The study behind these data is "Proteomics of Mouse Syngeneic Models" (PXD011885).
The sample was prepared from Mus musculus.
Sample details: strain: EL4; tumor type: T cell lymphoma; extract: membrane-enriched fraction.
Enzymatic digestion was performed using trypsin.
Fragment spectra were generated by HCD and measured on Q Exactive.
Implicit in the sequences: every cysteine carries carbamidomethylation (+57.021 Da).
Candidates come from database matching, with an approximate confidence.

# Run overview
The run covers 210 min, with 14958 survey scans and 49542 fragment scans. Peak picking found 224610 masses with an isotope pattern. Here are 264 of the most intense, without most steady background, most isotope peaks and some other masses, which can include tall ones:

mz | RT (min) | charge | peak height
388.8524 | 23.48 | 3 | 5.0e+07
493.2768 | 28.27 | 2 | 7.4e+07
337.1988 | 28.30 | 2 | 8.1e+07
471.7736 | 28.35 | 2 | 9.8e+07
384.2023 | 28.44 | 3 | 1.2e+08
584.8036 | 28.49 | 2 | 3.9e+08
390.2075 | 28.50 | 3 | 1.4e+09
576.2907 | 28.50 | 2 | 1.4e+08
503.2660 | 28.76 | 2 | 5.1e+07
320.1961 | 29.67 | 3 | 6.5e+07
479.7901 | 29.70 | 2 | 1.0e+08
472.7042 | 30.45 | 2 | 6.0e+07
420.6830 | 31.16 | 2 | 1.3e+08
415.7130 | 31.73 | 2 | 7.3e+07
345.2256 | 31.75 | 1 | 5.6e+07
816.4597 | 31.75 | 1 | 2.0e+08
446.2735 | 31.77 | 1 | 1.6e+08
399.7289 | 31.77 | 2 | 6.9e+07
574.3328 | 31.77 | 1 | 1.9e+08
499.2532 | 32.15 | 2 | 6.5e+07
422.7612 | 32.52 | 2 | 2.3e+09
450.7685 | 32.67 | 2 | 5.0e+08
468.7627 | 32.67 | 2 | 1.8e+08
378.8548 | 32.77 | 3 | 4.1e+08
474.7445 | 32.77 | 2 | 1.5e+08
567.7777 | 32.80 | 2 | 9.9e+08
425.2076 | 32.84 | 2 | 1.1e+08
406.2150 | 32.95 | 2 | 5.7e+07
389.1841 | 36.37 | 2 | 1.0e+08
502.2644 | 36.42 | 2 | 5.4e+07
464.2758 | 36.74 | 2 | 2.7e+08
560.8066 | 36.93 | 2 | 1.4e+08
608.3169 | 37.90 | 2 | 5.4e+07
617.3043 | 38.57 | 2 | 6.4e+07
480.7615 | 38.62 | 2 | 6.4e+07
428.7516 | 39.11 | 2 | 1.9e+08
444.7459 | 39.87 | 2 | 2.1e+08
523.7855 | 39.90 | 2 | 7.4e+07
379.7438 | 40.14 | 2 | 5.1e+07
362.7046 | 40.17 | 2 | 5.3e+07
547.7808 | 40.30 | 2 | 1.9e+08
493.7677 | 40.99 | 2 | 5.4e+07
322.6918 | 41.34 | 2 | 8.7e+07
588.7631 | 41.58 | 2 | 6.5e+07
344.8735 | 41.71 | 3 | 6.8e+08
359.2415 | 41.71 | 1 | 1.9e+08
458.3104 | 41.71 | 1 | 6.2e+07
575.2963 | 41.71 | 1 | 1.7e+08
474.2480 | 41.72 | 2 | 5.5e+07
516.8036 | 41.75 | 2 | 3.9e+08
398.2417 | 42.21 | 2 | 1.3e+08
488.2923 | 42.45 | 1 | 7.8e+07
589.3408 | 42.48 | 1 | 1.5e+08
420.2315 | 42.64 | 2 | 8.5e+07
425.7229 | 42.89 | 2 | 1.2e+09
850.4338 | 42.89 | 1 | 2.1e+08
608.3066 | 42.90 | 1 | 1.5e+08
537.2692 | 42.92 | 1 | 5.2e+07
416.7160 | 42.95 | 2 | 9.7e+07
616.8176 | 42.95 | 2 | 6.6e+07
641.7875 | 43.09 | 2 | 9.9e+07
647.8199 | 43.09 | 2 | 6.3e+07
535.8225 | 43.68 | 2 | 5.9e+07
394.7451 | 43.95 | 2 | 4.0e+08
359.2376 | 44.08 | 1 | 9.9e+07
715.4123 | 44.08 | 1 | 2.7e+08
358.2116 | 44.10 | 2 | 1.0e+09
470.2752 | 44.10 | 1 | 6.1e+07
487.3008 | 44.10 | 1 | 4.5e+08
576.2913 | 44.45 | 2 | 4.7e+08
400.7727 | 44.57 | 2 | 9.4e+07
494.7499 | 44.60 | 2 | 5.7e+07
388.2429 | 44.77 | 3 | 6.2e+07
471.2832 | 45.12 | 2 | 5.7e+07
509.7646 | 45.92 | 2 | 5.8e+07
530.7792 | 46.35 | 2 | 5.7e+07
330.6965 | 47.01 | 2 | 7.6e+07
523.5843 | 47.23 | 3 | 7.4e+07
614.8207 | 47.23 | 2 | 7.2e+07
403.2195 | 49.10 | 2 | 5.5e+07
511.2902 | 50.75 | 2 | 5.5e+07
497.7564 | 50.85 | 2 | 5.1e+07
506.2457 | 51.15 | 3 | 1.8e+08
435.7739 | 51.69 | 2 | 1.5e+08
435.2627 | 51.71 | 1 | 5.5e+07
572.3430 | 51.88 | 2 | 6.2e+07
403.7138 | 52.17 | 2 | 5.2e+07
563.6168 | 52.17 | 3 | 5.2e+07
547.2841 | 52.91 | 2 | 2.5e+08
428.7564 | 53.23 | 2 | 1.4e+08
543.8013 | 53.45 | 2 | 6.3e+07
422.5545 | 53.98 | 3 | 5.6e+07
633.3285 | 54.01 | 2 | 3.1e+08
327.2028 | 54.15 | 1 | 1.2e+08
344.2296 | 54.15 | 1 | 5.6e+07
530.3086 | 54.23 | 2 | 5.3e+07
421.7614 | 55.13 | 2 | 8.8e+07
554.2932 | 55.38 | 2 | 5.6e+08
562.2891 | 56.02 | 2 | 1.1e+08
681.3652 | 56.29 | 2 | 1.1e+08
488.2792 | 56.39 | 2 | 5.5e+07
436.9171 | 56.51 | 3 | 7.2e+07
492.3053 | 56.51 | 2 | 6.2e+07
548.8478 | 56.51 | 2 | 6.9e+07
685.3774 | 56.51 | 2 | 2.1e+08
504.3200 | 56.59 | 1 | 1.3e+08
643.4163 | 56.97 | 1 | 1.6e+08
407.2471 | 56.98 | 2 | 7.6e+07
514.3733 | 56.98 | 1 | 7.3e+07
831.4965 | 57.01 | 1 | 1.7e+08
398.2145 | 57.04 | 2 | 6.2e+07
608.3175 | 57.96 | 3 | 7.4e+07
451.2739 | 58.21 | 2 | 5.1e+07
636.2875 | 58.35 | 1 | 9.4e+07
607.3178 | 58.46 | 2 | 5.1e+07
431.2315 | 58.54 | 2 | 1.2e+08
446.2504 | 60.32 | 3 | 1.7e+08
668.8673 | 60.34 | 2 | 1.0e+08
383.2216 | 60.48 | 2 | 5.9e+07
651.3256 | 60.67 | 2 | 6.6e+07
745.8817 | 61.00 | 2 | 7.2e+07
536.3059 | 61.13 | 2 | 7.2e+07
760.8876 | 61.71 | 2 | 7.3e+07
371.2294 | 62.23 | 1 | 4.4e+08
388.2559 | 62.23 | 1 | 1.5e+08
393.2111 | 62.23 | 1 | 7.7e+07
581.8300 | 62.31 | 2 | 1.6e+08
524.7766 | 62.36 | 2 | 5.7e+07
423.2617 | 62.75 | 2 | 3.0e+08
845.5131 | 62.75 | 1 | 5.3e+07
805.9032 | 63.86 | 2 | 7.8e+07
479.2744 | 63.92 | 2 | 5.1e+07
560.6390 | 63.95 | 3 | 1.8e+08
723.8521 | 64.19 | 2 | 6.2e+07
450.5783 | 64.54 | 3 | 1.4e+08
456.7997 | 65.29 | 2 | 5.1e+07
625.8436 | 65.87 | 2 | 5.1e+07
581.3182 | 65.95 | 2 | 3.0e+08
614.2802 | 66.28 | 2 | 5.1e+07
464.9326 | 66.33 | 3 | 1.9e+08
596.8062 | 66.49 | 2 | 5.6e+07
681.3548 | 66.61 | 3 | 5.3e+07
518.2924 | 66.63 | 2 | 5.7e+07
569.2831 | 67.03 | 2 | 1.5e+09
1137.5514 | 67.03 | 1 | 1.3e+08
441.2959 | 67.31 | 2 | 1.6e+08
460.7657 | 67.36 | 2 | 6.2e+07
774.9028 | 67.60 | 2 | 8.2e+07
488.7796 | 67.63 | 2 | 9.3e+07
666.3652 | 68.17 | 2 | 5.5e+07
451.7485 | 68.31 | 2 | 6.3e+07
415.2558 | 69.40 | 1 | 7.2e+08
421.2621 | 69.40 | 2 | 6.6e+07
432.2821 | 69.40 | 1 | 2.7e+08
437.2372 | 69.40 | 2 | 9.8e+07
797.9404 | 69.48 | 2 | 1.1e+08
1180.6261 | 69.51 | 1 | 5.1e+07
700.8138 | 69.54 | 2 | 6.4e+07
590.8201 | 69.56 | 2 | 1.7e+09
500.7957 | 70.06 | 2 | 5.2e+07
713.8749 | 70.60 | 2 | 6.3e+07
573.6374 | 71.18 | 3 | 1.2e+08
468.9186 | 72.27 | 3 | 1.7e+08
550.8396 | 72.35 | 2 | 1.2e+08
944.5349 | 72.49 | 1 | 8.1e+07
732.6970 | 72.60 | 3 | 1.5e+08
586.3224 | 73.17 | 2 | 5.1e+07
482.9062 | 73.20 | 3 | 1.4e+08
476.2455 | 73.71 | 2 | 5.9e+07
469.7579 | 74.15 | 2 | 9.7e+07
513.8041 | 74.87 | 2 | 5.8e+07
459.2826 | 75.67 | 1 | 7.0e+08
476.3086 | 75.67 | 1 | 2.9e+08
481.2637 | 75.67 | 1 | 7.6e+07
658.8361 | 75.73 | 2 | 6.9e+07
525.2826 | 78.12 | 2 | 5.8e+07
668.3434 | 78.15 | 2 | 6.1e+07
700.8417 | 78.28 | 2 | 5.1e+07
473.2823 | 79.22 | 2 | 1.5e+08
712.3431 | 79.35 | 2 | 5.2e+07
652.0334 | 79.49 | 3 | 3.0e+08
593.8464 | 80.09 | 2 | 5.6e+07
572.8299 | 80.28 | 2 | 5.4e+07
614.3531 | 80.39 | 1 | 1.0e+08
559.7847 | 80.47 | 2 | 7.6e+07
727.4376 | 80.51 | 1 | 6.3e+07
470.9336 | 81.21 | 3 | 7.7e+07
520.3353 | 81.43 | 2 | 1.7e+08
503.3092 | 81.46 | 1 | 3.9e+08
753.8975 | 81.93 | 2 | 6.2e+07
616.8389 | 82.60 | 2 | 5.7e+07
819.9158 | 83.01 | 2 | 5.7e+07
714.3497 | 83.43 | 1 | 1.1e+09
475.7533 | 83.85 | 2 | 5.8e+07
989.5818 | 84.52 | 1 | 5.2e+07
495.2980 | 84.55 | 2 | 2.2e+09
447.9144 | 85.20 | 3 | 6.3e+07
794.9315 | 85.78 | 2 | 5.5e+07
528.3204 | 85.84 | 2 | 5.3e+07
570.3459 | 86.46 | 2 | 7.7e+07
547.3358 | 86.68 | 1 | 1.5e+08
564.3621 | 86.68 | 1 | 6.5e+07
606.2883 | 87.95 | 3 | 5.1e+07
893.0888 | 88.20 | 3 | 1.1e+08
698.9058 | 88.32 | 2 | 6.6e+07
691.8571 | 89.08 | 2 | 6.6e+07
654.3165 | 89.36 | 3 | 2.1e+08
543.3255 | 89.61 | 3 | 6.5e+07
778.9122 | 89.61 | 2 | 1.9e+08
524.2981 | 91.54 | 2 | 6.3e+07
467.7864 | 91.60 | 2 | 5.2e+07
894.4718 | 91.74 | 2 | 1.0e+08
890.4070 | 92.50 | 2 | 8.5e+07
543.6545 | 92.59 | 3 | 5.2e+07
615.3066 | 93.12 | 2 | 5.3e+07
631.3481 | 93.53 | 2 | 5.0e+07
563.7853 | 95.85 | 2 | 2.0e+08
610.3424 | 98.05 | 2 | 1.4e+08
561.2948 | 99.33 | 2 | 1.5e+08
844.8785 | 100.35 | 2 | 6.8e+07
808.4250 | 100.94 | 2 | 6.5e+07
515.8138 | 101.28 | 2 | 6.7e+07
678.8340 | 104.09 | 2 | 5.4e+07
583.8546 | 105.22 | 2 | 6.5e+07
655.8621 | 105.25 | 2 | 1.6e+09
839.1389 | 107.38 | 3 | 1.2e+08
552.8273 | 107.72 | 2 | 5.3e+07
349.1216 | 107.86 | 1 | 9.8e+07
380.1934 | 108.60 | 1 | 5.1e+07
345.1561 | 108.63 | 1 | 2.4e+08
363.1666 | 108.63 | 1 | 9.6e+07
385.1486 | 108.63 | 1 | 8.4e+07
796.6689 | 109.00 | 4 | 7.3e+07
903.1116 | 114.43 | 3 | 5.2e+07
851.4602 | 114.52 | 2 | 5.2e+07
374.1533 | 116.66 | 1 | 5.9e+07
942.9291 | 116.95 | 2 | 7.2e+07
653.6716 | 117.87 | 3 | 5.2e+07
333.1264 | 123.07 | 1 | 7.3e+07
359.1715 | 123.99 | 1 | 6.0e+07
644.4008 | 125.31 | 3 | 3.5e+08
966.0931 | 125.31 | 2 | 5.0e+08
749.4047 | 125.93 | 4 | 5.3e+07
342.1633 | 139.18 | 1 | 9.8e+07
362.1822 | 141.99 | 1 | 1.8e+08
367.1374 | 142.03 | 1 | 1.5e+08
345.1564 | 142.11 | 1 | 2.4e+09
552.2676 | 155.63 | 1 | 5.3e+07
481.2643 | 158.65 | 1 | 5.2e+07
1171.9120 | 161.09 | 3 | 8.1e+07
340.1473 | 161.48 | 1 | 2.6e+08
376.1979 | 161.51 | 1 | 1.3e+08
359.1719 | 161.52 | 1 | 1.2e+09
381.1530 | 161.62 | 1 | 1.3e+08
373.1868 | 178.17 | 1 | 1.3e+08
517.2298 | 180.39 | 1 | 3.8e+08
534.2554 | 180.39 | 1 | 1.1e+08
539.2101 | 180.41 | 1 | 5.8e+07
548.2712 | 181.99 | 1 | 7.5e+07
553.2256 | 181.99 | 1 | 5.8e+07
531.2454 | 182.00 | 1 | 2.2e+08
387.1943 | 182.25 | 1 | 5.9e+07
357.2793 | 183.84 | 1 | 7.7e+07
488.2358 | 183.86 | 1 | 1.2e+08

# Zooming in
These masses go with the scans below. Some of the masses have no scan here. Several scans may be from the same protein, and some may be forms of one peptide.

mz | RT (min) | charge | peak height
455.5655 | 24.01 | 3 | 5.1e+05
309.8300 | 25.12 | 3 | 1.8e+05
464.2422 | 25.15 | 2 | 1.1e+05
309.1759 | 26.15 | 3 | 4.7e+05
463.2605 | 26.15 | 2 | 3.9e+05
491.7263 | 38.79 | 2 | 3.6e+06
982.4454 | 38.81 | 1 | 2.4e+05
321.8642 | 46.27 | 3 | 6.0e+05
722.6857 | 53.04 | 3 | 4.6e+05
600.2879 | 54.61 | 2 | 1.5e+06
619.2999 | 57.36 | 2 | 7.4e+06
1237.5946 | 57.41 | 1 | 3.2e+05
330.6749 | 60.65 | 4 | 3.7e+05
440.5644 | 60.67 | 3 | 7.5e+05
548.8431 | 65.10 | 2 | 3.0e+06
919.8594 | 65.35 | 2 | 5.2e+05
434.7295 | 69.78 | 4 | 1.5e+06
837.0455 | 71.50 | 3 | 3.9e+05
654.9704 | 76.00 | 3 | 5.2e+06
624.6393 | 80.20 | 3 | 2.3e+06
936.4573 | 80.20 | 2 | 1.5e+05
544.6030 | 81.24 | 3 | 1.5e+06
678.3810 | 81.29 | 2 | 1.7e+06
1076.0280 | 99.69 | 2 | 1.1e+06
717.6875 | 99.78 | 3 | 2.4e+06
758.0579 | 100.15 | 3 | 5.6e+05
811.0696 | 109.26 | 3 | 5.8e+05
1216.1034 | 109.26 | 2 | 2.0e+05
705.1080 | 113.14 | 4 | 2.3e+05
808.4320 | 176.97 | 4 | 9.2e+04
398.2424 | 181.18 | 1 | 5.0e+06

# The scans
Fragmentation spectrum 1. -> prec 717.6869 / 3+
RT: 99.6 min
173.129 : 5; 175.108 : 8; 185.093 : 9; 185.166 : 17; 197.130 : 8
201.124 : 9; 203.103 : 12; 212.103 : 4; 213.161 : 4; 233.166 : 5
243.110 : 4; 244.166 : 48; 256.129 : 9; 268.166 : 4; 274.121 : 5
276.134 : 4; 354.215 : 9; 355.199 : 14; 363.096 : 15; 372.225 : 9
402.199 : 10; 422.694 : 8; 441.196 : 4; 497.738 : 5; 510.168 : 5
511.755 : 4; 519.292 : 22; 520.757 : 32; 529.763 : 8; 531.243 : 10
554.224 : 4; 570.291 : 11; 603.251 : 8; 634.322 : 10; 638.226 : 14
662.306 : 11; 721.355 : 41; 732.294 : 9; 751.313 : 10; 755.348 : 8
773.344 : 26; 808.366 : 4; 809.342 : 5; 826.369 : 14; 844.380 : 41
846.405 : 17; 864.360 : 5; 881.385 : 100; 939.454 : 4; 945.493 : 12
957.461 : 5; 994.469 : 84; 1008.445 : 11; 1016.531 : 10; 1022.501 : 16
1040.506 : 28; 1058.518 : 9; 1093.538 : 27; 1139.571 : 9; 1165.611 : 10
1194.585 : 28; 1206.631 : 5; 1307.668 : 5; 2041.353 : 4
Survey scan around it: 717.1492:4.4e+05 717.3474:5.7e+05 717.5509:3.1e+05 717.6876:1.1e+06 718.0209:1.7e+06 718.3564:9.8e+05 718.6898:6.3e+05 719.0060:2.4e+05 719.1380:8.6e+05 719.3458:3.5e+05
Labelled peaks: 173.129 int TV-CO; 175.108 a2+; 185.093 b2-H2O+; 185.166 int VI-CO; 201.124 int TV; 203.103 b2+; 213.161 int VI; 243.110 int GGQ; 244.166 y2+; 256.129 b3-H2O+; 274.121 int IC; 276.134 int FQ; 354.215 y3-H2O+; 355.199 y3-NH3+; 363.096 int CSD; 372.225 y3+; 402.199 b4+; 441.196 y7++; 497.738 y8++; 510.168 int CSDF; 519.292 y4+; 531.243 b5+; 634.322 y5+; 721.355 y6+; 773.344 b8+; 826.369 b9-H2O+; 844.380 b9+; 864.360 y7-NH3+; 881.385 y7+; 939.454 y17++; 957.461 b10+; 994.469 y8+; 1040.506 b11-H2O+; 1058.518 b11+; 1093.538 y9+; 1139.571 b12-H2O+; 1194.585 y10+; 1307.668 y11+
Shortlist:
1. TTAQEGGQALTVICSDFQPK | confident
Source protein: T-cell surface glycoprotein CD5 (Cd5, P13379)

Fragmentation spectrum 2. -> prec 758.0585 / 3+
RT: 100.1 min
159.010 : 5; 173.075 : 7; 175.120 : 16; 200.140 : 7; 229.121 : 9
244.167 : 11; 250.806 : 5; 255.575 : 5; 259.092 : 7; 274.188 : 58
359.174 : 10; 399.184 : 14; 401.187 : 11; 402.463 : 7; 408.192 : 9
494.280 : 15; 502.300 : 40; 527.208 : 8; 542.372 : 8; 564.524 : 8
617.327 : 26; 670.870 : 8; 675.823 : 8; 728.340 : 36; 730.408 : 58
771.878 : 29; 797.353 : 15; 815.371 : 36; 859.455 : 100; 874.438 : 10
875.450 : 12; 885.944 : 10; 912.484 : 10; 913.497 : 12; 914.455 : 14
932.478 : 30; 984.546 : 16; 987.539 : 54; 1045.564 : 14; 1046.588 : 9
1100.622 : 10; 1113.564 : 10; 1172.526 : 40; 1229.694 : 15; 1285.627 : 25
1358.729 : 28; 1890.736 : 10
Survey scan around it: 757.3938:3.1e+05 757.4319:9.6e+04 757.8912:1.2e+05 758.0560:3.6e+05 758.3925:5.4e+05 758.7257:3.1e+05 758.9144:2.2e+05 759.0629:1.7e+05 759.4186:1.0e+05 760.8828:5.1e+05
Labelled peaks: 175.120 y1+; 229.121 int VE; 259.092 int EE; 274.188 y2+; 494.280 y8++; 502.300 y4+; 617.327 y5+; 670.870 y11-H2O++; 728.340 b7+; 730.408 y6+; 771.878 b14++; 797.353 b8-H2O+; 815.371 b8+; 859.455 y7+; 885.944 b16++; 913.497 y16-NH3++; 914.455 b9+; 987.539 y8+; 1100.622 y9+; 1172.526 b11+; 1229.694 y10+; 1285.627 b12+; 1358.729 y11+
Shortlist:
1. M[Oxidation]VNS[Dehydrated]NLASVEELKEIDVEVR | tentative
2. M[Oxidation]VNSNLAS[Dehydrated]VEELKEIDVEVR | doubtful
Same sequence; the site is what is uncertain.
Source protein: Pyruvate dehydrogenase E1 component subunit alpha, somatic form, mitochondrial (Pdha1, P35486), if the peptide is right

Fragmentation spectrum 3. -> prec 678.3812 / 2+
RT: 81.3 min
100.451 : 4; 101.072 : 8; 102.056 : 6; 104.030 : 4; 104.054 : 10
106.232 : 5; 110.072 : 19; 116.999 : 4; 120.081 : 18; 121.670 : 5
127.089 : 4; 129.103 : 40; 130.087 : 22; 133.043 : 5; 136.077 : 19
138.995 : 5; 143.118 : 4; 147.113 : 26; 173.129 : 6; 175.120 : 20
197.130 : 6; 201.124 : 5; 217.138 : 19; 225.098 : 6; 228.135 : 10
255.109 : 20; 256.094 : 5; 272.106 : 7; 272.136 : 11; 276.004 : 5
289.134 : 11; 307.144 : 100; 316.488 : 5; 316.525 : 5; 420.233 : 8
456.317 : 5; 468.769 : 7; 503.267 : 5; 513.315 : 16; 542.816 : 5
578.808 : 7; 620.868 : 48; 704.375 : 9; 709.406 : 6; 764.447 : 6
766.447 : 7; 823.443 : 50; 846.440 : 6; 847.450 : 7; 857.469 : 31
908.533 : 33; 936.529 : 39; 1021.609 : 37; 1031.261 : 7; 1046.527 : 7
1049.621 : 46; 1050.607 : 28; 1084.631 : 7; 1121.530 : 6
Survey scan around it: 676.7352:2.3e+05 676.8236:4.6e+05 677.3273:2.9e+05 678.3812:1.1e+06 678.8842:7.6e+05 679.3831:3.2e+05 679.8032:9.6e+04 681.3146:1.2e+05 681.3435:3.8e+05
Labelled peaks: 129.103 y1-H2O+; 130.087 y1-NH3+; 133.043 imm C(cam); 147.113 y1+; 228.135 int NL; 255.109 b2-NH3+; 272.136 b2+; 289.134 y2-H2O+; 307.144 y2+; 420.233 y3+; 468.769 b9++; 542.816 y10++; 620.868 y11++; 704.375 y6+; 709.406 b7+; 823.443 b8+; 857.469 y8-NH3+; 908.533 a9+; 936.529 b9+; 1049.621 b10+; 1084.631 y10+
Shortlist:
1. DRPLGLGNLICK | confident
Source protein: T-cell surface glycoprotein CD5 (Cd5, P13379)

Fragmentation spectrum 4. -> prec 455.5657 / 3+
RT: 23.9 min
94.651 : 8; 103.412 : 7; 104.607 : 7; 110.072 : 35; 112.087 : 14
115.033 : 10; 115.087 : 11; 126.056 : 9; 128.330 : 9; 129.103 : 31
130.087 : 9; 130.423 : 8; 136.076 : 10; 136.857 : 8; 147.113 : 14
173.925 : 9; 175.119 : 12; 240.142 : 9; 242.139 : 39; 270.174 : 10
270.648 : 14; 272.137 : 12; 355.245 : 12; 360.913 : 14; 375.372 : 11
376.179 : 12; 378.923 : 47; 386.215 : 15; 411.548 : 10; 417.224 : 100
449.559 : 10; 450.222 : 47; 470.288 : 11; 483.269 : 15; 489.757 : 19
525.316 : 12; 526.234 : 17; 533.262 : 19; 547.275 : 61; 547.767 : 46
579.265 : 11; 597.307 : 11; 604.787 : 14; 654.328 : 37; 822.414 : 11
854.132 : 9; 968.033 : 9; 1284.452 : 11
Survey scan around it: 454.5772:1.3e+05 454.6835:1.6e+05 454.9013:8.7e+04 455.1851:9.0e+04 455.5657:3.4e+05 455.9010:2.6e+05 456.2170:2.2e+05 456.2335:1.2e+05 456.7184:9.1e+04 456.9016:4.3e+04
Labelled peaks: 112.087 imm R-NH3; 175.119 y1+; 242.139 y5++; 270.648 y6++; 272.137 b2+; 376.179 b7-NH3++; 386.215 y4+; 417.224 y13+++; 449.559 precursor-H2O+++; 483.269 y5+; 489.757 y11++; 526.234 b4-NH3+; 547.275 y12++; 597.307 y7+; 654.328 y8+; 822.414 y10+
Shortlist:
1. DRDRPAGGGPGGPR | confident
Source protein: E3 ubiquitin-protein ligase ZNRF2 (Znrf2, Q71FD5)

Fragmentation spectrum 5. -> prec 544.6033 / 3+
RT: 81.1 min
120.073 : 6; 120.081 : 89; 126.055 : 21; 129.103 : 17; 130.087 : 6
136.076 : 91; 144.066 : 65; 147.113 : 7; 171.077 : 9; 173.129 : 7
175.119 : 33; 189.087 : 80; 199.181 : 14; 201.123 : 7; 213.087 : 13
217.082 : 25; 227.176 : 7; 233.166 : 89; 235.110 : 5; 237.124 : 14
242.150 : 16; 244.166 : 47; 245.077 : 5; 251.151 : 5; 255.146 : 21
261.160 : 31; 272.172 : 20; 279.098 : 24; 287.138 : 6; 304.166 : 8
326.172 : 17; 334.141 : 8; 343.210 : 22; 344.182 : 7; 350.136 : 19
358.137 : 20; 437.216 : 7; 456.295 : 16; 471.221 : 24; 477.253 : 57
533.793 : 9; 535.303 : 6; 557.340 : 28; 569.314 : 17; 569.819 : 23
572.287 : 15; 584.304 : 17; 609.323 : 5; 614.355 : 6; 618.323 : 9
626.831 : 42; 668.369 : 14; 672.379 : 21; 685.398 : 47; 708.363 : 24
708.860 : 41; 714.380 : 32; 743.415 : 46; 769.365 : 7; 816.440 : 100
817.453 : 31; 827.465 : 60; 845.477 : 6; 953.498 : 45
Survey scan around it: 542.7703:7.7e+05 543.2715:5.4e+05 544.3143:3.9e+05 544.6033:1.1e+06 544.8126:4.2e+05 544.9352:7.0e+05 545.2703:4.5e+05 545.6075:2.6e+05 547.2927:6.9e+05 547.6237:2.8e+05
Labelled peaks: 136.076 imm Y; 175.119 y1+; 189.087 a2+; 217.082 b2+; 251.151 int LH; 255.146 y2-NH3+; 272.172 y2+; 279.098 int YD; 343.210 y3+; 350.136 int YDA; 437.216 int DALH; 456.295 y4+; 477.253 y8++; 533.793 y9++; 557.340 y5+; 569.314 y10++; 569.819 y10++ isotope; 626.831 y11++; 668.369 y6-NH3+; 685.398 y6+; 708.363 y12++; 816.440 y7+; 953.498 y8+
Shortlist:
1. DTYDALHMQTLAPR | confident
Source protein: T-cell surface glycoprotein CD3 zeta chain (Cd247, P24161)

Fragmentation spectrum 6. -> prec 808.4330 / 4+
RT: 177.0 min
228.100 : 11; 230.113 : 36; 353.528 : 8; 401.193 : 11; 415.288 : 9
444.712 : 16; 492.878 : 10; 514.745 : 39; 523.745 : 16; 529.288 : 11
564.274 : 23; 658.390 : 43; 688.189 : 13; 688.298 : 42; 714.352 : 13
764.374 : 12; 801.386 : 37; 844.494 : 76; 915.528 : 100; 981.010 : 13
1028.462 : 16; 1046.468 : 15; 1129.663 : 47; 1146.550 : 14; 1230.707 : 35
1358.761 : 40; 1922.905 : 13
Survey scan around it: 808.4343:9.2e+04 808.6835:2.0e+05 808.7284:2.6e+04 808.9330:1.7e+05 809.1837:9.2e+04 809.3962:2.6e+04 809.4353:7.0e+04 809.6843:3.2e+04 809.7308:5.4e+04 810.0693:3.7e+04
Labelled peaks: 230.113 int QT; 658.390 y5+; 688.298 b7+; 801.386 b8+; 844.494 y7+; 915.528 y8+; 1028.462 b11-H2O+; 1129.663 y10+; 1230.707 y11+; 1358.761 y12+
Shortlist:
1. M[Oxidation]AASLSE[Dehydrated]LSGTVAQTVTQVQTTLASVQELLR | doubtful
2. M[Oxidation]AAS[Dehydrated]LSELSGTVAQTVTQVQTTLASVQELLR | doubtful
3. M[Oxidation]AASLS[Dehydrated]ELSGTVAQTVTQVQTTLASVQELLR | doubtful
Same sequence; the site is what is uncertain.
Source protein: Peroxisomal membrane protein PEX14 (Pex14, Q9R0A0), if the peptide is right

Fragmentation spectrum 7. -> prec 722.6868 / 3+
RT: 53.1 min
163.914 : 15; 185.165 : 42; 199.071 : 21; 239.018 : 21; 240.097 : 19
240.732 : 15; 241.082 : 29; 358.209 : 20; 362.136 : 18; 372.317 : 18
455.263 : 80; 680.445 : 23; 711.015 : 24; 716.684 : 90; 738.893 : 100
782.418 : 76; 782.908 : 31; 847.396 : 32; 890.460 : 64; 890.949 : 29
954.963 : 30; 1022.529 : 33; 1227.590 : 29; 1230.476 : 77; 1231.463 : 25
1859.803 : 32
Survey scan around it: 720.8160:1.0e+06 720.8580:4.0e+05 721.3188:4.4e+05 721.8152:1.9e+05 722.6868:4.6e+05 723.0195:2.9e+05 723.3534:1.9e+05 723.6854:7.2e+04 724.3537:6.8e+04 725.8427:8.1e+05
Labelled peaks: 240.097 b2-H2O+; 241.082 b2-NH3+; 358.209 y3+; 455.263 y4+; 716.684 precursor-H2O+++; 738.893 y13++; 782.418 y14++; 847.396 b15-H2O++; 890.460 y16++; 954.963 y17++
Shortlist:
1. QEESESPVDRPLTENPPNK | fairly confident
Source protein: SRSF protein kinase 1 (Srpk1, O70551)

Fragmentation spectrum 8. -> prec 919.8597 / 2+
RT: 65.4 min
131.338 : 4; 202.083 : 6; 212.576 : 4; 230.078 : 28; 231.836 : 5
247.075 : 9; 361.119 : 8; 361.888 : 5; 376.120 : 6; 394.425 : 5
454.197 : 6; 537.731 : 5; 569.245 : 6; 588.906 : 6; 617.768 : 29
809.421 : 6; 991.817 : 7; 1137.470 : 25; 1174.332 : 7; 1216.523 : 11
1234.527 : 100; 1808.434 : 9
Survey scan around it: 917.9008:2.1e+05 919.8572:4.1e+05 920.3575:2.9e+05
Labelled peaks: 202.083 a2+; 230.078 b2+; 247.075 int DM; 361.119 b3+; 376.120 int MDE; 454.197 int PPSGD; 569.245 y11++; 617.768 y12++; 1137.470 y11+; 1216.523 y12-H2O+; 1234.527 y12+
Shortlist:
1. NDMDEPPSGDFGGDEEK | fairly confident
Source protein: Chromodomain-helicase-DNA-binding protein 4 (Chd4, Q6PDQ2)

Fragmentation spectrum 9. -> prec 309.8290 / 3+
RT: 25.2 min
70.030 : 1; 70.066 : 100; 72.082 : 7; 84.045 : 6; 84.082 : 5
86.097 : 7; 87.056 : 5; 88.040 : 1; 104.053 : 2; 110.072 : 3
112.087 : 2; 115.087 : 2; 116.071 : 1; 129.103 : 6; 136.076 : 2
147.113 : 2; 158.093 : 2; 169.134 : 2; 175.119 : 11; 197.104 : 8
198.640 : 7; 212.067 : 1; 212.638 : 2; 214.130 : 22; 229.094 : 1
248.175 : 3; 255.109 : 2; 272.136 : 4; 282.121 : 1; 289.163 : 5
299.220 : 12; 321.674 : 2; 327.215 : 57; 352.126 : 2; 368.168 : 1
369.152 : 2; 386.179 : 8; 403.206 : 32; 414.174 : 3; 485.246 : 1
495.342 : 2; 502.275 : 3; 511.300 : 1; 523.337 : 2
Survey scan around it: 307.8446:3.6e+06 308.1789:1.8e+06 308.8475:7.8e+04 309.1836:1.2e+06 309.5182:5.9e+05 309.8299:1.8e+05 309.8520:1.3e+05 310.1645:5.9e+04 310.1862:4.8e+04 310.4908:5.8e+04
Labelled peaks: 72.082 imm V; 84.045 imm E-H2O; 84.082 imm K-NH3; 104.053 imm M; 110.072 imm H; 129.103 y1-H2O+; 147.113 y1+; 321.674 y5++; 511.300 y4+
Shortlist:
1. EGVMHQVK | fairly confident
Source protein: E3 ubiquitin-protein ligase TRIP12 (Trip12, G5E870)

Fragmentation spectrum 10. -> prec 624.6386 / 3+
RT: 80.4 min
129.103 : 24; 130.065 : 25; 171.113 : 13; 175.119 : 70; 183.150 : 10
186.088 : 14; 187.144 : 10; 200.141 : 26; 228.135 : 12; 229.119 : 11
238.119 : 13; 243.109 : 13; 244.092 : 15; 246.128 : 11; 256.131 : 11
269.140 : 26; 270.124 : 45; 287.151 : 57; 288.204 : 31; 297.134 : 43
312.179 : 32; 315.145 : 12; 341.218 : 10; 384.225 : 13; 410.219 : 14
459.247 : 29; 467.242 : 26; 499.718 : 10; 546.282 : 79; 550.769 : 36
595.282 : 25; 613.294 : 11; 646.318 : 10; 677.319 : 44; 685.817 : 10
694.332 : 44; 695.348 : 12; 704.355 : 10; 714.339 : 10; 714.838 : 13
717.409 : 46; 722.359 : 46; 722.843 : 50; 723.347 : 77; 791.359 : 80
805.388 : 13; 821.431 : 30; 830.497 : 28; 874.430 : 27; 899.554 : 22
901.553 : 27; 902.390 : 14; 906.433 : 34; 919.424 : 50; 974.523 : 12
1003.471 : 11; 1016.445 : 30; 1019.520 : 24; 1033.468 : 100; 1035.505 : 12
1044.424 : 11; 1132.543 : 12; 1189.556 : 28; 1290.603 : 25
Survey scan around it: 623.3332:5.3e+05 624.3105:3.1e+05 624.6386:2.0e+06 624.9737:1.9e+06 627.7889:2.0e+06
Labelled peaks: 171.113 int IG; 175.119 y1+; 238.119 int GPT-H2O; 243.109 int NQ; 256.131 int GPT; 287.151 a2+; 297.134 b2-H2O+; 312.179 y2+; 315.145 b2+; 410.219 b3-H2O+; 459.247 y3+; 467.242 b4-H2O+; 546.282 y4+; 595.282 y10++; 677.319 y5+; 685.817 y12-NH3++; 694.332 y12++; 722.359 b7-H2O+; 722.843 y13++; 723.347 b7-NH3+; 791.359 y6+; 821.431 b8-H2O+; 902.390 y7-NH3+; 919.424 y7+; 1016.445 y8-NH3+; 1033.468 y8+; 1132.543 y9+; 1189.556 y10+; 1290.603 y11+
Shortlist:
1. QWIGPTGVNQNMSFHR | confident
Source protein: T-cell surface glycoprotein CD5 (Cd5, P13379)

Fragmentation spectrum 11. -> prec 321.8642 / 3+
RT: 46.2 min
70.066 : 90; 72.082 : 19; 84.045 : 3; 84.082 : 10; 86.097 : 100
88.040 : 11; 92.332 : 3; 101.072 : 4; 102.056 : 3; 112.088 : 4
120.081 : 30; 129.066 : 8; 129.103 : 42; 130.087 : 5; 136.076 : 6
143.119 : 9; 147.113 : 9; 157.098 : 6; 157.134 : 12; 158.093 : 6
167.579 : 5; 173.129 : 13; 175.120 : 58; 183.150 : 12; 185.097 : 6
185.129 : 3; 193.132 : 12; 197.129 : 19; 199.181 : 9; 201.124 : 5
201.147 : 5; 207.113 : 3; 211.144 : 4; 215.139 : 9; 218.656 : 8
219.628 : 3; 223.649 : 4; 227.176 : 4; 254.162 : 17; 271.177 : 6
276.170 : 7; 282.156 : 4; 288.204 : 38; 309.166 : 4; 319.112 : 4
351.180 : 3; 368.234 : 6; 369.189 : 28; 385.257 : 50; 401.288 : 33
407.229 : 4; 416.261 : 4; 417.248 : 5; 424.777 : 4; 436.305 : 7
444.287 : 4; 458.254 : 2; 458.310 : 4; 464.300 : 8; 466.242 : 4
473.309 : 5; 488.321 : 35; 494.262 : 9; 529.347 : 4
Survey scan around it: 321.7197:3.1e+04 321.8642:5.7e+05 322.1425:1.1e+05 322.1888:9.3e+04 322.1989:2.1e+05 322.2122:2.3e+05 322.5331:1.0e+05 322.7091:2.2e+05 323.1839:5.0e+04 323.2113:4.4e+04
Labelled peaks: 70.066 imm P; 86.097 imm L/I; 88.040 a1+; 112.088 imm R-NH3; 158.093 y1-NH3+; 175.120 y1+; 183.150 int PL-CO; 185.097 b3++; 193.132 y3++; 211.144 int PL; 254.162 int PR; 271.177 y2-NH3+; 288.204 y2+; 351.180 b3-H2O+; 368.234 y3-NH3+; 369.189 b3+; 385.257 y3+; 416.261 y7-NH3++; 424.777 y7++; 464.300 int PRPL; 466.242 b4+
Shortlist:
1. DPRPLPIR | confident
Source protein: T-cell surface glycoprotein CD5 (Cd5, P13379)

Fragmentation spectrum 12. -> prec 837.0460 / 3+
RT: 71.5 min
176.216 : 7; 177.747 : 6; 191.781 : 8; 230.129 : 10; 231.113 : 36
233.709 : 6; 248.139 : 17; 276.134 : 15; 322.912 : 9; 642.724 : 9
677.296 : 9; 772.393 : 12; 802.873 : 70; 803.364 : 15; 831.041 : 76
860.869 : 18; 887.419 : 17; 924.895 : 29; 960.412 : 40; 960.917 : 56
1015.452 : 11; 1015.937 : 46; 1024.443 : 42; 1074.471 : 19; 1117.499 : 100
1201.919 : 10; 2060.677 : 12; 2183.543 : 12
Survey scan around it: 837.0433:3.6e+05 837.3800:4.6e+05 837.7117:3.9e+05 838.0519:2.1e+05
Labelled peaks: 248.139 a2+; 276.134 b2+; 772.393 y7+; 831.041 precursor-H2O+++; 887.419 y8+; 924.895 y16++; 960.412 y17++; 960.917 y17++ isotope; 1015.937 y18-NH3++; 1024.443 y18++; 1117.499 y20++
Shortlist:
1. QFSVQAEDERESTDDESNPLGR | fairly confident
Source protein: E3 ubiquitin-protein ligase TRIP12 (Trip12, G5E870)

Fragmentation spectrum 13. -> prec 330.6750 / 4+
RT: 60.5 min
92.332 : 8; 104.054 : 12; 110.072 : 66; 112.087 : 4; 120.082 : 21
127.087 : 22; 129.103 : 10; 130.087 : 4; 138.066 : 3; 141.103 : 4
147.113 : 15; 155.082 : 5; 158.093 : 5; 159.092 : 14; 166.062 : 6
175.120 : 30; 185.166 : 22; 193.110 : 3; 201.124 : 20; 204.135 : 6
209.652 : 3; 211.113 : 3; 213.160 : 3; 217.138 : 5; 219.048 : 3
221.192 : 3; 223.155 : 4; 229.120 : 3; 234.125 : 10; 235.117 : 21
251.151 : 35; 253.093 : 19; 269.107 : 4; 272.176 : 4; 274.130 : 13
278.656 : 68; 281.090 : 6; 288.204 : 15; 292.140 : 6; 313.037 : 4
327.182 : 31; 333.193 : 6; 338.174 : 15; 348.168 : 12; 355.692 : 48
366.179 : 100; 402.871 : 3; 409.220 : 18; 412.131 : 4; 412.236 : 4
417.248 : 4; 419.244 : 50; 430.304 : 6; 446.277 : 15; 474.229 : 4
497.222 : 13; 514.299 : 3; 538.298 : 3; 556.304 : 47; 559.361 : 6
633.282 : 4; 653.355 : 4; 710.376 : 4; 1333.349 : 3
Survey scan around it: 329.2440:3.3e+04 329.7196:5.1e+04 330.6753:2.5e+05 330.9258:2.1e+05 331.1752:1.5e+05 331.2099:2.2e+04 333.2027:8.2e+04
Labelled peaks: 104.054 imm M; 110.072 imm H; 112.087 imm R-NH3; 127.087 int GP-CO; 155.082 int GP; 158.093 y1-NH3+; 175.120 y1+; 223.155 a2+; 251.151 b2+; 253.093 int HD; 269.107 int HM; 278.656 y4++; 288.204 y2+; 292.140 int GPH; 327.182 y5++; 348.168 b3-H2O+; 355.692 y6++; 366.179 b3+; 402.871 y10+++; 412.236 y7++; 419.244 y3+; 497.222 b4+; 556.304 y4+; 653.355 y5+; 710.376 y6+
Shortlist:
1. LHDMLGPHMLR | confident
Source protein: Chromodomain-helicase-DNA-binding protein 4 (Chd4, Q6PDQ2)

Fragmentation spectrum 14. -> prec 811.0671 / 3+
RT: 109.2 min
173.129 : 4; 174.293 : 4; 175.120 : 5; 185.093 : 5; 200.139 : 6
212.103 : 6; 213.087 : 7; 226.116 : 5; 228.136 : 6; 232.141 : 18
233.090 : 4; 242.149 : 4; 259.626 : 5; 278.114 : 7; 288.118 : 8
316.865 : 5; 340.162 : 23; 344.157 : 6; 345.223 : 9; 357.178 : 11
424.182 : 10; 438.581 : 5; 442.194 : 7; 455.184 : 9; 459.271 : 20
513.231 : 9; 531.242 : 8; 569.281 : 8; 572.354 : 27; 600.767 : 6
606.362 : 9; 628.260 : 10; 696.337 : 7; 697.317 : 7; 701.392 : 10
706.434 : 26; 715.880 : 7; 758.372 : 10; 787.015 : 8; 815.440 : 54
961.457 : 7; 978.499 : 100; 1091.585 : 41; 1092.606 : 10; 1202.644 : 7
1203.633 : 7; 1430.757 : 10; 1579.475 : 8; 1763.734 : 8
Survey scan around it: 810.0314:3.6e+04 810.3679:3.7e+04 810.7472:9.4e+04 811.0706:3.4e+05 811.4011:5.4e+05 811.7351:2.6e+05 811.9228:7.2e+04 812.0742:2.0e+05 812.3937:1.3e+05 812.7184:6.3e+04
Labelled peaks: 175.120 y1+; 185.093 int DP-CO; 200.139 int NL-CO; 212.103 int PN; 213.087 int DP; 228.136 int NL; 232.141 y2+; 242.149 int LQ; 278.114 int YN; 288.118 b3+; 340.162 int PNQ; 345.223 y3+; 357.178 int LQD; 442.194 b5-H2O+; 459.271 y4+; 513.231 b6-H2O+; 531.242 b6+; 572.354 y5+; 628.260 b7-NH3+; 701.392 y6+; 715.880 y12++; 758.372 b8+; 815.440 y7+; 961.457 y8-NH3+; 978.499 y8+; 1091.585 y9+; 1430.757 y12+
Shortlist:
1. SAETAANLQDPNQLYNELNLGR | confident
Source protein: T-cell surface glycoprotein CD3 zeta chain (Cd247, P24161)

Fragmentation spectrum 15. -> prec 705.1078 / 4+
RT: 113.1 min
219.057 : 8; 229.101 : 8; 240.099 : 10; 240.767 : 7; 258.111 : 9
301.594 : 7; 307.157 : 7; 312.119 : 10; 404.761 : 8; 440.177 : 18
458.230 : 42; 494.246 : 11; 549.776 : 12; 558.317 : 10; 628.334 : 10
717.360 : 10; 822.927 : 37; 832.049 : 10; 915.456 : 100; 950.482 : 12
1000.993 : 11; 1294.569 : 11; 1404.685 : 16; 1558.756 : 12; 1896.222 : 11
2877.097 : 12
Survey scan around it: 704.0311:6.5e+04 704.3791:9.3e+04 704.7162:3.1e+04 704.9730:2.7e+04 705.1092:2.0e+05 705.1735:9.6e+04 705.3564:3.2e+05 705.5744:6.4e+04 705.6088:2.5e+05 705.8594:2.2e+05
Labelled peaks: 229.101 int PM; 240.099 int EQ-H2O; 258.111 int EQ; 312.119 b3-H2O+; 440.177 b4-H2O+; 458.230 y7++; 558.317 y4+; 915.456 y7+; 1000.993 y17++; 1404.685 y12+
Shortlist:
1. EAEQLVFPLEKEPSSFAPMEHVFR | tentative
Source protein: U3 small nucleolar RNA-associated protein 14 homolog A (Utp14a, Q640M1), if the peptide is right

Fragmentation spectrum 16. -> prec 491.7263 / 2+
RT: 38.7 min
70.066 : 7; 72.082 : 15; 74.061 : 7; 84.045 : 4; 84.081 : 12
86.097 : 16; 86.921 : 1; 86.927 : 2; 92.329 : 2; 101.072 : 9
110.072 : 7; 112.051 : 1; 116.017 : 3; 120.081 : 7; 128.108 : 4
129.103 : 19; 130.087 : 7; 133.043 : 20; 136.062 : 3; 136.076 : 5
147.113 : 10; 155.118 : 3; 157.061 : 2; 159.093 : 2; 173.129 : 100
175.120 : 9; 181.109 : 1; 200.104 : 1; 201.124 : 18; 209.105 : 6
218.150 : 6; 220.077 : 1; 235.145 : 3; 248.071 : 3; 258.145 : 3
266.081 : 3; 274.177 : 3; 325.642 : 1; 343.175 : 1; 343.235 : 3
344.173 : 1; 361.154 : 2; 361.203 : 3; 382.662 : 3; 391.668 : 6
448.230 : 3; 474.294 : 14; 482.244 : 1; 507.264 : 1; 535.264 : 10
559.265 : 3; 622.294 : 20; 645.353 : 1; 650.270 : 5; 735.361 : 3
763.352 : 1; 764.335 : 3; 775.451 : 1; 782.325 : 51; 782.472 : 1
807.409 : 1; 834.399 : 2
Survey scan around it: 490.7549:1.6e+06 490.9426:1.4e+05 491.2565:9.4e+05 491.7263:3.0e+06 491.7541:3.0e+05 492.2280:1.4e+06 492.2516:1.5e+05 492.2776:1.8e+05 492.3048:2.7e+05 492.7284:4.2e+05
Labelled peaks: 72.082 imm V; 74.061 a1+; 133.043 imm C(cam); 159.093 imm W; 173.129 a2+; 175.120 y1+; 201.124 b2+; 220.077 int CS-CO; 248.071 int CS; 344.173 y2-NH3+; 361.154 b3+; 361.203 y2+; 382.662 y6-H2O++; 391.668 y6++; 448.230 y3+; 535.264 y4+; 622.294 y5+; 782.325 y6+
Shortlist:
1. TVCSSSWR | confident
Source protein: T-cell surface glycoprotein CD5 (Cd5, P13379)

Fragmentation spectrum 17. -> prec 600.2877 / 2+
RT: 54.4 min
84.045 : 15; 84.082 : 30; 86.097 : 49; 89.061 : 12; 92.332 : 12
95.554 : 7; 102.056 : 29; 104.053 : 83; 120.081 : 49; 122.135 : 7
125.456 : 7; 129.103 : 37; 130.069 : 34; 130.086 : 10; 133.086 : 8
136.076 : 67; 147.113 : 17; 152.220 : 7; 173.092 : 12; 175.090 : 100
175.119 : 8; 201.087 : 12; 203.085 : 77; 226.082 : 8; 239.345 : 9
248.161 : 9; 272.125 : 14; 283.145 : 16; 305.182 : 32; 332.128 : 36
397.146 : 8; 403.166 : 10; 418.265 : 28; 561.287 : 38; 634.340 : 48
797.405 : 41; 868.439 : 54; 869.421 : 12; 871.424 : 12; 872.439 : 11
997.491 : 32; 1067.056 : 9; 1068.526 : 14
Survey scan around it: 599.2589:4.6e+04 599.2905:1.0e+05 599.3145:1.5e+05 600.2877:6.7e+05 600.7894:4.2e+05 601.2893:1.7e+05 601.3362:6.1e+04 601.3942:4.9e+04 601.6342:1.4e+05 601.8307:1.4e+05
Labelled peaks: 84.045 imm E-H2O; 84.082 imm K-NH3; 86.097 imm L/I; 102.056 imm E; 104.053 imm M; 129.103 y1-H2O+; 130.086 y1-NH3+; 136.076 imm Y; 147.113 y1+; 173.092 int AE-CO; 175.090 a2+; 201.087 int AE; 203.085 b2+; 248.161 y2+; 272.125 int AEA; 305.182 y3+; 332.128 b3+; 403.166 b4+; 418.265 y4+; 634.340 y6+; 797.405 y7+; 868.439 y8+; 997.491 y9+; 1068.526 y10+
Shortlist:
1. MAEAYSEIGTK | confident
Source protein: T-cell surface glycoprotein CD3 zeta chain (Cd247, P24161)

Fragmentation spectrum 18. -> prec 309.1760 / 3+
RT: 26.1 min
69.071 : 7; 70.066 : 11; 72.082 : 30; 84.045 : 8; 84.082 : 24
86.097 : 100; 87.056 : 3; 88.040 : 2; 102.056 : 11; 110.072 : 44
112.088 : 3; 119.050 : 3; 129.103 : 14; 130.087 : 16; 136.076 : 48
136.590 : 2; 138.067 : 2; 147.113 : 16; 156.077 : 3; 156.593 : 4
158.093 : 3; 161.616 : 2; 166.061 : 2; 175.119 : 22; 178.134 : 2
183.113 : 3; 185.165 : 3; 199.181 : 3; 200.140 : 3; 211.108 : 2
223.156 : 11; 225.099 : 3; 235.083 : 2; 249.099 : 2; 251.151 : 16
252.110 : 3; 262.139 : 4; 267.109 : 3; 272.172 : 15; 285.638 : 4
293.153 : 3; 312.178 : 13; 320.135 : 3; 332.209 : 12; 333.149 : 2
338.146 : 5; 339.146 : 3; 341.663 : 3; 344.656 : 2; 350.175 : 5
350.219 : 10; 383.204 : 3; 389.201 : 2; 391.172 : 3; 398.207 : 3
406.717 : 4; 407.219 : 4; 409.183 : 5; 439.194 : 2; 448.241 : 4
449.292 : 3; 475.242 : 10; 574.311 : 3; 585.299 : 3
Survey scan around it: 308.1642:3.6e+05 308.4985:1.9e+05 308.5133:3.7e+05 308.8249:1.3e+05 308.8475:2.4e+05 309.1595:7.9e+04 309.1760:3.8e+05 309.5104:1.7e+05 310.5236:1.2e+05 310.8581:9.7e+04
Labelled peaks: 72.082 imm V; 84.082 imm K-NH3; 86.097 imm L/I; 87.056 imm N; 88.040 imm D; 110.072 imm H; 129.103 y1-H2O+; 130.087 y1-NH3+; 147.113 y1+; 199.181 a2+; 225.099 int HS; 252.110 int NH; 262.139 y2+; 293.153 y5++; 341.663 y6-NH3++; 350.175 y6++; 398.207 y7-NH3++; 406.717 y7++; 407.219 y7++ isotope; 439.194 int HSVD; 448.241 y4+; 585.299 y5+
Shortlist:
1. ILNHSVDK | confident
Source protein: Chromodomain-helicase-DNA-binding protein 4 (Chd4, Q6PDQ2)

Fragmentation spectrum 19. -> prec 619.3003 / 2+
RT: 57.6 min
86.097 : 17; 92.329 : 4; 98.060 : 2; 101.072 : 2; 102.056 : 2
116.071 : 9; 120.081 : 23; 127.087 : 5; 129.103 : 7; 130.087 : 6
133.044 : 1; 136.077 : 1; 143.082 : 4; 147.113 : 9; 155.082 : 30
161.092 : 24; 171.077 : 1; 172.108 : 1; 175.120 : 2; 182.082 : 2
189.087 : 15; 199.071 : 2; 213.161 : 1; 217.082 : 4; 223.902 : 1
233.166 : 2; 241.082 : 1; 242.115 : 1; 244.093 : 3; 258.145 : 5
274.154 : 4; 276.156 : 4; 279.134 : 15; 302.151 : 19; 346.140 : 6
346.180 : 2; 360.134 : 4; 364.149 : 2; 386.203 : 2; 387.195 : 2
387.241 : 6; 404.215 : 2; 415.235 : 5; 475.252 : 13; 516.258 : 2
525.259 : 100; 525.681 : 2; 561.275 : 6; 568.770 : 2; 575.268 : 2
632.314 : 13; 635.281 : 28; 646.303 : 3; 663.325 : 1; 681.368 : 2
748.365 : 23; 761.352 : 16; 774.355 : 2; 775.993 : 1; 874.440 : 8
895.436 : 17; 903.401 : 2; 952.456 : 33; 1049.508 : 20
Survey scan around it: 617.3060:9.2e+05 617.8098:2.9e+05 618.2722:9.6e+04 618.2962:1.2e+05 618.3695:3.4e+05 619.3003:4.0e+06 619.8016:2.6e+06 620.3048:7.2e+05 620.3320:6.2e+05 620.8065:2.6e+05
Labelled peaks: 86.097 imm L/I; 101.072 imm Q; 102.056 imm E; 120.081 imm F; 127.087 int PG-CO; 129.103 y1-H2O+; 130.087 y1-NH3+; 133.044 imm C(cam); 147.113 y1+; 155.082 int PG; 161.092 a2+; 171.077 b2-H2O+; 189.087 b2+; 242.115 int SPG; 258.145 a3+; 276.156 y2+; 302.151 int PGF; 360.134 int CAQ; 386.203 y3-H2O+; 404.215 y3+; 415.235 int PGFL; 475.252 y4+; 516.258 y9-H2O++; 525.259 y9++; 568.770 y10++; 575.268 int PGFLC; 635.281 y5+; 646.303 int PGFLCA; 748.365 y6+; 895.436 y7+; 952.456 y8+; 1049.508 y9+
Shortlist:
1. TSPGFLCAQEK | confident
Source protein: T-cell surface glycoprotein CD5 (Cd5, P13379)

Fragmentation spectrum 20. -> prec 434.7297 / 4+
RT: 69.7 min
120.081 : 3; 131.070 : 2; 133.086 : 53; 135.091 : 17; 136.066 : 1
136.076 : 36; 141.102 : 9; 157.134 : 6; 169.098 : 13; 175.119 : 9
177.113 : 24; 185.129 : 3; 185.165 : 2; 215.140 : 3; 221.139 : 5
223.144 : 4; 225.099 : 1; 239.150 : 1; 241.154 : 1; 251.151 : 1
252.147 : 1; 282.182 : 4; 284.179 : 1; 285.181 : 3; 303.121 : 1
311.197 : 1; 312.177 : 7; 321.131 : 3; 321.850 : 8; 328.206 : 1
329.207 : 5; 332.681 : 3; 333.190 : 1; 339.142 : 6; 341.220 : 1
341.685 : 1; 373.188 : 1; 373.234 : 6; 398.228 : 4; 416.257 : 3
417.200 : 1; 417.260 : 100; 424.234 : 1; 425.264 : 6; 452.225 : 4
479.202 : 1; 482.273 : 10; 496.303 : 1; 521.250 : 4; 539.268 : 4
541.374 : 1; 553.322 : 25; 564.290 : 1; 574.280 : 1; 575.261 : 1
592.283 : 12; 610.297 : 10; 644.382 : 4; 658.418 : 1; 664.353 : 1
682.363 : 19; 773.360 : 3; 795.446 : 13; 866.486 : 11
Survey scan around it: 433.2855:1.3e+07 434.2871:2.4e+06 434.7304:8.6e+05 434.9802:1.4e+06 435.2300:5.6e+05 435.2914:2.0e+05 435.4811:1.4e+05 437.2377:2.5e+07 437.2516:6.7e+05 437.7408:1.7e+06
Labelled peaks: 136.076 imm Y; 175.119 y1+; 282.182 int PAL; 312.177 y2+; 321.131 b3-H2O+; 321.850 y9+++; 332.681 y6-H2O++; 339.142 b3+; 341.685 y6++; 398.228 y7++; 424.234 a4+; 425.264 y3+; 452.225 b4+; 482.273 y9++; 496.303 y4+; 521.250 b5-H2O+; 553.322 y5+; 610.297 b6+; 664.353 y6-H2O+; 682.363 y6+; 773.360 b7+; 795.446 y7+; 866.486 y8+
Shortlist:
1. NSHLSAYPALEGALHR | confident
Source protein: T-cell surface glycoprotein CD5 (Cd5, P13379)

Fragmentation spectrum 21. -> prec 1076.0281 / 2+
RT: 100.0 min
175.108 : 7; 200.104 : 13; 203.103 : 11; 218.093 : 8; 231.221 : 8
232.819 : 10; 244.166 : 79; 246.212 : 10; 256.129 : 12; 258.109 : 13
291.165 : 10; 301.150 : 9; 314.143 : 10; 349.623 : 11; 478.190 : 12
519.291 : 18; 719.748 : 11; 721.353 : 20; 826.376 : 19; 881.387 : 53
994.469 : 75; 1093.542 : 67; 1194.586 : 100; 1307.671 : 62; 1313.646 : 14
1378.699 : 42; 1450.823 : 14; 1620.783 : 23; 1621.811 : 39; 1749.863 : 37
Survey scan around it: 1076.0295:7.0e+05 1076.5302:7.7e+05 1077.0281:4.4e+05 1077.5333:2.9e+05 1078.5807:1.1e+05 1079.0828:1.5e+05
The same neutral mass as scan 1, in a different charge state and at about the same time. Shared peaks include scan 1's y2+, y4+, y6+, y7+, y8+, y9+, y10+ and y11+.
Labelled peaks: 175.108 a2+; 200.104 int AQ; 203.103 b2+; 244.166 y2+; 256.129 b3-H2O+; 258.109 int QE; 301.150 int TAQ; 519.291 y4+; 721.353 y6+; 826.376 b9-H2O+; 881.387 y7+; 994.469 y8+; 1093.542 y9+; 1194.586 y10+; 1307.671 y11+; 1378.699 y12+; 1749.863 y16+
Shortlist:
1. TTAQEGGQALTVICSDFQPK | confident
Source protein: T-cell surface glycoprotein CD5 (Cd5, P13379)

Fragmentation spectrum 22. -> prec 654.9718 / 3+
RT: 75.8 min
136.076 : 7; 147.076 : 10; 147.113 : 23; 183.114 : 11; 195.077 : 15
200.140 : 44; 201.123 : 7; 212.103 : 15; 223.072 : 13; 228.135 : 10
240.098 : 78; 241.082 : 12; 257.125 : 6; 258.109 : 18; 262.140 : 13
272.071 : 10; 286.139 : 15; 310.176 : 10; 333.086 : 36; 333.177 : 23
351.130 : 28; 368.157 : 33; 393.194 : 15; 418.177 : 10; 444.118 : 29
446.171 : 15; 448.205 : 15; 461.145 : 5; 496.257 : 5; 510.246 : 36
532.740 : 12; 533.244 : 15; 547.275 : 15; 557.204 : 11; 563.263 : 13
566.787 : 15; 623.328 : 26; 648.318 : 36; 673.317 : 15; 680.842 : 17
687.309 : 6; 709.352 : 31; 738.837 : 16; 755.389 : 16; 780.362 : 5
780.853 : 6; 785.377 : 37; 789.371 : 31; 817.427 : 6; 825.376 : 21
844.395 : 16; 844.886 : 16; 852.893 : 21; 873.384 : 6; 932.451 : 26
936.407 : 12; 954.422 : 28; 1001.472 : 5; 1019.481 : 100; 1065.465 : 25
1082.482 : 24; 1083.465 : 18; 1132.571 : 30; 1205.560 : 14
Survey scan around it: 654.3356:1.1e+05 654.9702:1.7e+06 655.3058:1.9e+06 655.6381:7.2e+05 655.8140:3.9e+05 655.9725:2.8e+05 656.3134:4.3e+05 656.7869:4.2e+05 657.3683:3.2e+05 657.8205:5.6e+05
Labelled peaks: 147.113 y1+; 183.114 int IS-H2O; 201.123 int IS; 240.098 b2-H2O+; 241.082 b2-NH3+; 257.125 int QQ; 258.109 b2+; 262.140 y2+; 286.139 int GDL; 333.086 int CGD; 333.177 y3+; 368.157 b3-H2O+; 393.194 y7++; 446.171 int CGDL; 448.205 y4+; 461.145 int QCGD; 510.246 y9++; 547.275 y5+; 566.787 y10++; 623.328 y11++; 648.318 y6+; 680.842 y12++; 709.352 y13++; 780.362 y14-H2O++; 780.853 y14-NH3++; 785.377 y7+; 789.371 y14++; 844.395 y15-H2O++; 844.886 y15-NH3++; 932.451 y8+; 1001.472 y9-H2O+; 1019.481 y9+; 1132.571 y10+
Shortlist:
1. EQQCGDLISFHTVDADK | confident
Source protein: T-cell surface glycoprotein CD5 (Cd5, P13379)
Apparently also in the isolation window: NLQEAEEWYK, charge 2, m/z 655.31; its peaks: 228.135 b2+; 310.176 y2+; 496.257 y3+; 825.376 y6+; 954.422 y7+; 1082.482 y8+

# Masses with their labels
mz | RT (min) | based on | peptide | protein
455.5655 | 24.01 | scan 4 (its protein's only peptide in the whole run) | DRDRPAGGGPGGPR | Znrf2 (rests on one peptide)
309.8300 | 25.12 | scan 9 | EGVMHQVK | Trip12
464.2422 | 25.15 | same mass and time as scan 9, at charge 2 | EGVMHQVK | Trip12
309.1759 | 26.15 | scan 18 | ILNHSVDK | Chd4
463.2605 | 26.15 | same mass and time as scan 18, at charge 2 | ILNHSVDK | Chd4
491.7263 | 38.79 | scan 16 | TVCSSSWR | Cd5
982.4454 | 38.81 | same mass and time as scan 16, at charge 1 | TVCSSSWR | Cd5
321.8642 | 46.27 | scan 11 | DPRPLPIR | Cd5
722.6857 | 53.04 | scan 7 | QEESESPVDRPLTENPPNK | Srpk1
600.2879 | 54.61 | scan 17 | MAEAYSEIGTK | Cd247
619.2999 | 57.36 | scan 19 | TSPGFLCAQEK | Cd5
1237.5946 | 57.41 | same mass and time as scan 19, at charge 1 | TSPGFLCAQEK | Cd5
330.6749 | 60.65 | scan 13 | LHDMLGPHMLR | Chd4
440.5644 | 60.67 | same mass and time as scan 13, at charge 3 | LHDMLGPHMLR | Chd4
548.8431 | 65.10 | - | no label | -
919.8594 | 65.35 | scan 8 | NDMDEPPSGDFGGDEEK | Chd4
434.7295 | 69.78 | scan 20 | NSHLSAYPALEGALHR | Cd5
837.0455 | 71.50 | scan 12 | QFSVQAEDERESTDDESNPLGR | Trip12
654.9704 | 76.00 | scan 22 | EQQCGDLISFHTVDADK | Cd5
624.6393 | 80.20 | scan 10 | QWIGPTGVNQNMSFHR | Cd5
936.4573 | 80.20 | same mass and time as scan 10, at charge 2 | QWIGPTGVNQNMSFHR | Cd5
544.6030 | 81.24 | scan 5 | DTYDALHMQTLAPR | Cd247
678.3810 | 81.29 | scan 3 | DRPLGLGNLICK | Cd5
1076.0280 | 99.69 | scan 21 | TTAQEGGQALTVICSDFQPK | Cd5
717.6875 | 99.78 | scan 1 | TTAQEGGQALTVICSDFQPK | Cd5
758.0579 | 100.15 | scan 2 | M[Oxidation]VNS[Dehydrated]NLASVEELKEIDVEVR (uncertain) | Pdha1, if the peptide is right
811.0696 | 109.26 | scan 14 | SAETAANLQDPNQLYNELNLGR | Cd247
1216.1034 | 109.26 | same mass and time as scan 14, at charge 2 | SAETAANLQDPNQLYNELNLGR | Cd247
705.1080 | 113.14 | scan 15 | EAEQLVFPLEKEPSSFAPMEHVFR (uncertain) | Utp14a, if the peptide is right
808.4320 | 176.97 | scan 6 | M[Oxidation]AASLSE[Dehydrated]LSGTVAQTVTQVQTTLASVQELLR (only a guess) | Pex14, if the peptide is right
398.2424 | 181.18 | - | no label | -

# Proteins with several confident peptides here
- Scans 1, 3, 10, 11, 16, 19, 20, 21 and 22: 8 peptides of T-cell surface glycoprotein CD5 (Cd5, P13379). These scans cover residues 57-64, 191-202, 229-236, 254-273, 318-345, 415-430 and 458-473 of its 494 residues.
- Scans 5, 14 and 17: 3 peptides of T-cell surface glycoprotein CD3 zeta chain (Cd247, P24161). These scans cover residues 58-79, 119-129 and 151-164 of its 164 residues.
- Scans 8, 13 and 18: 3 peptides of Chromodomain-helicase-DNA-binding protein 4 (Chd4, Q6PDQ2). These scans cover residues 571-587, 620-627 and 939-949 of its 1915 residues.
- Scans 9 and 12: 2 peptides of E3 ubiquitin-protein ligase TRIP12 (Trip12, G5E870). These scans cover residues 957-964 and 1398-1419 of its 2025 residues.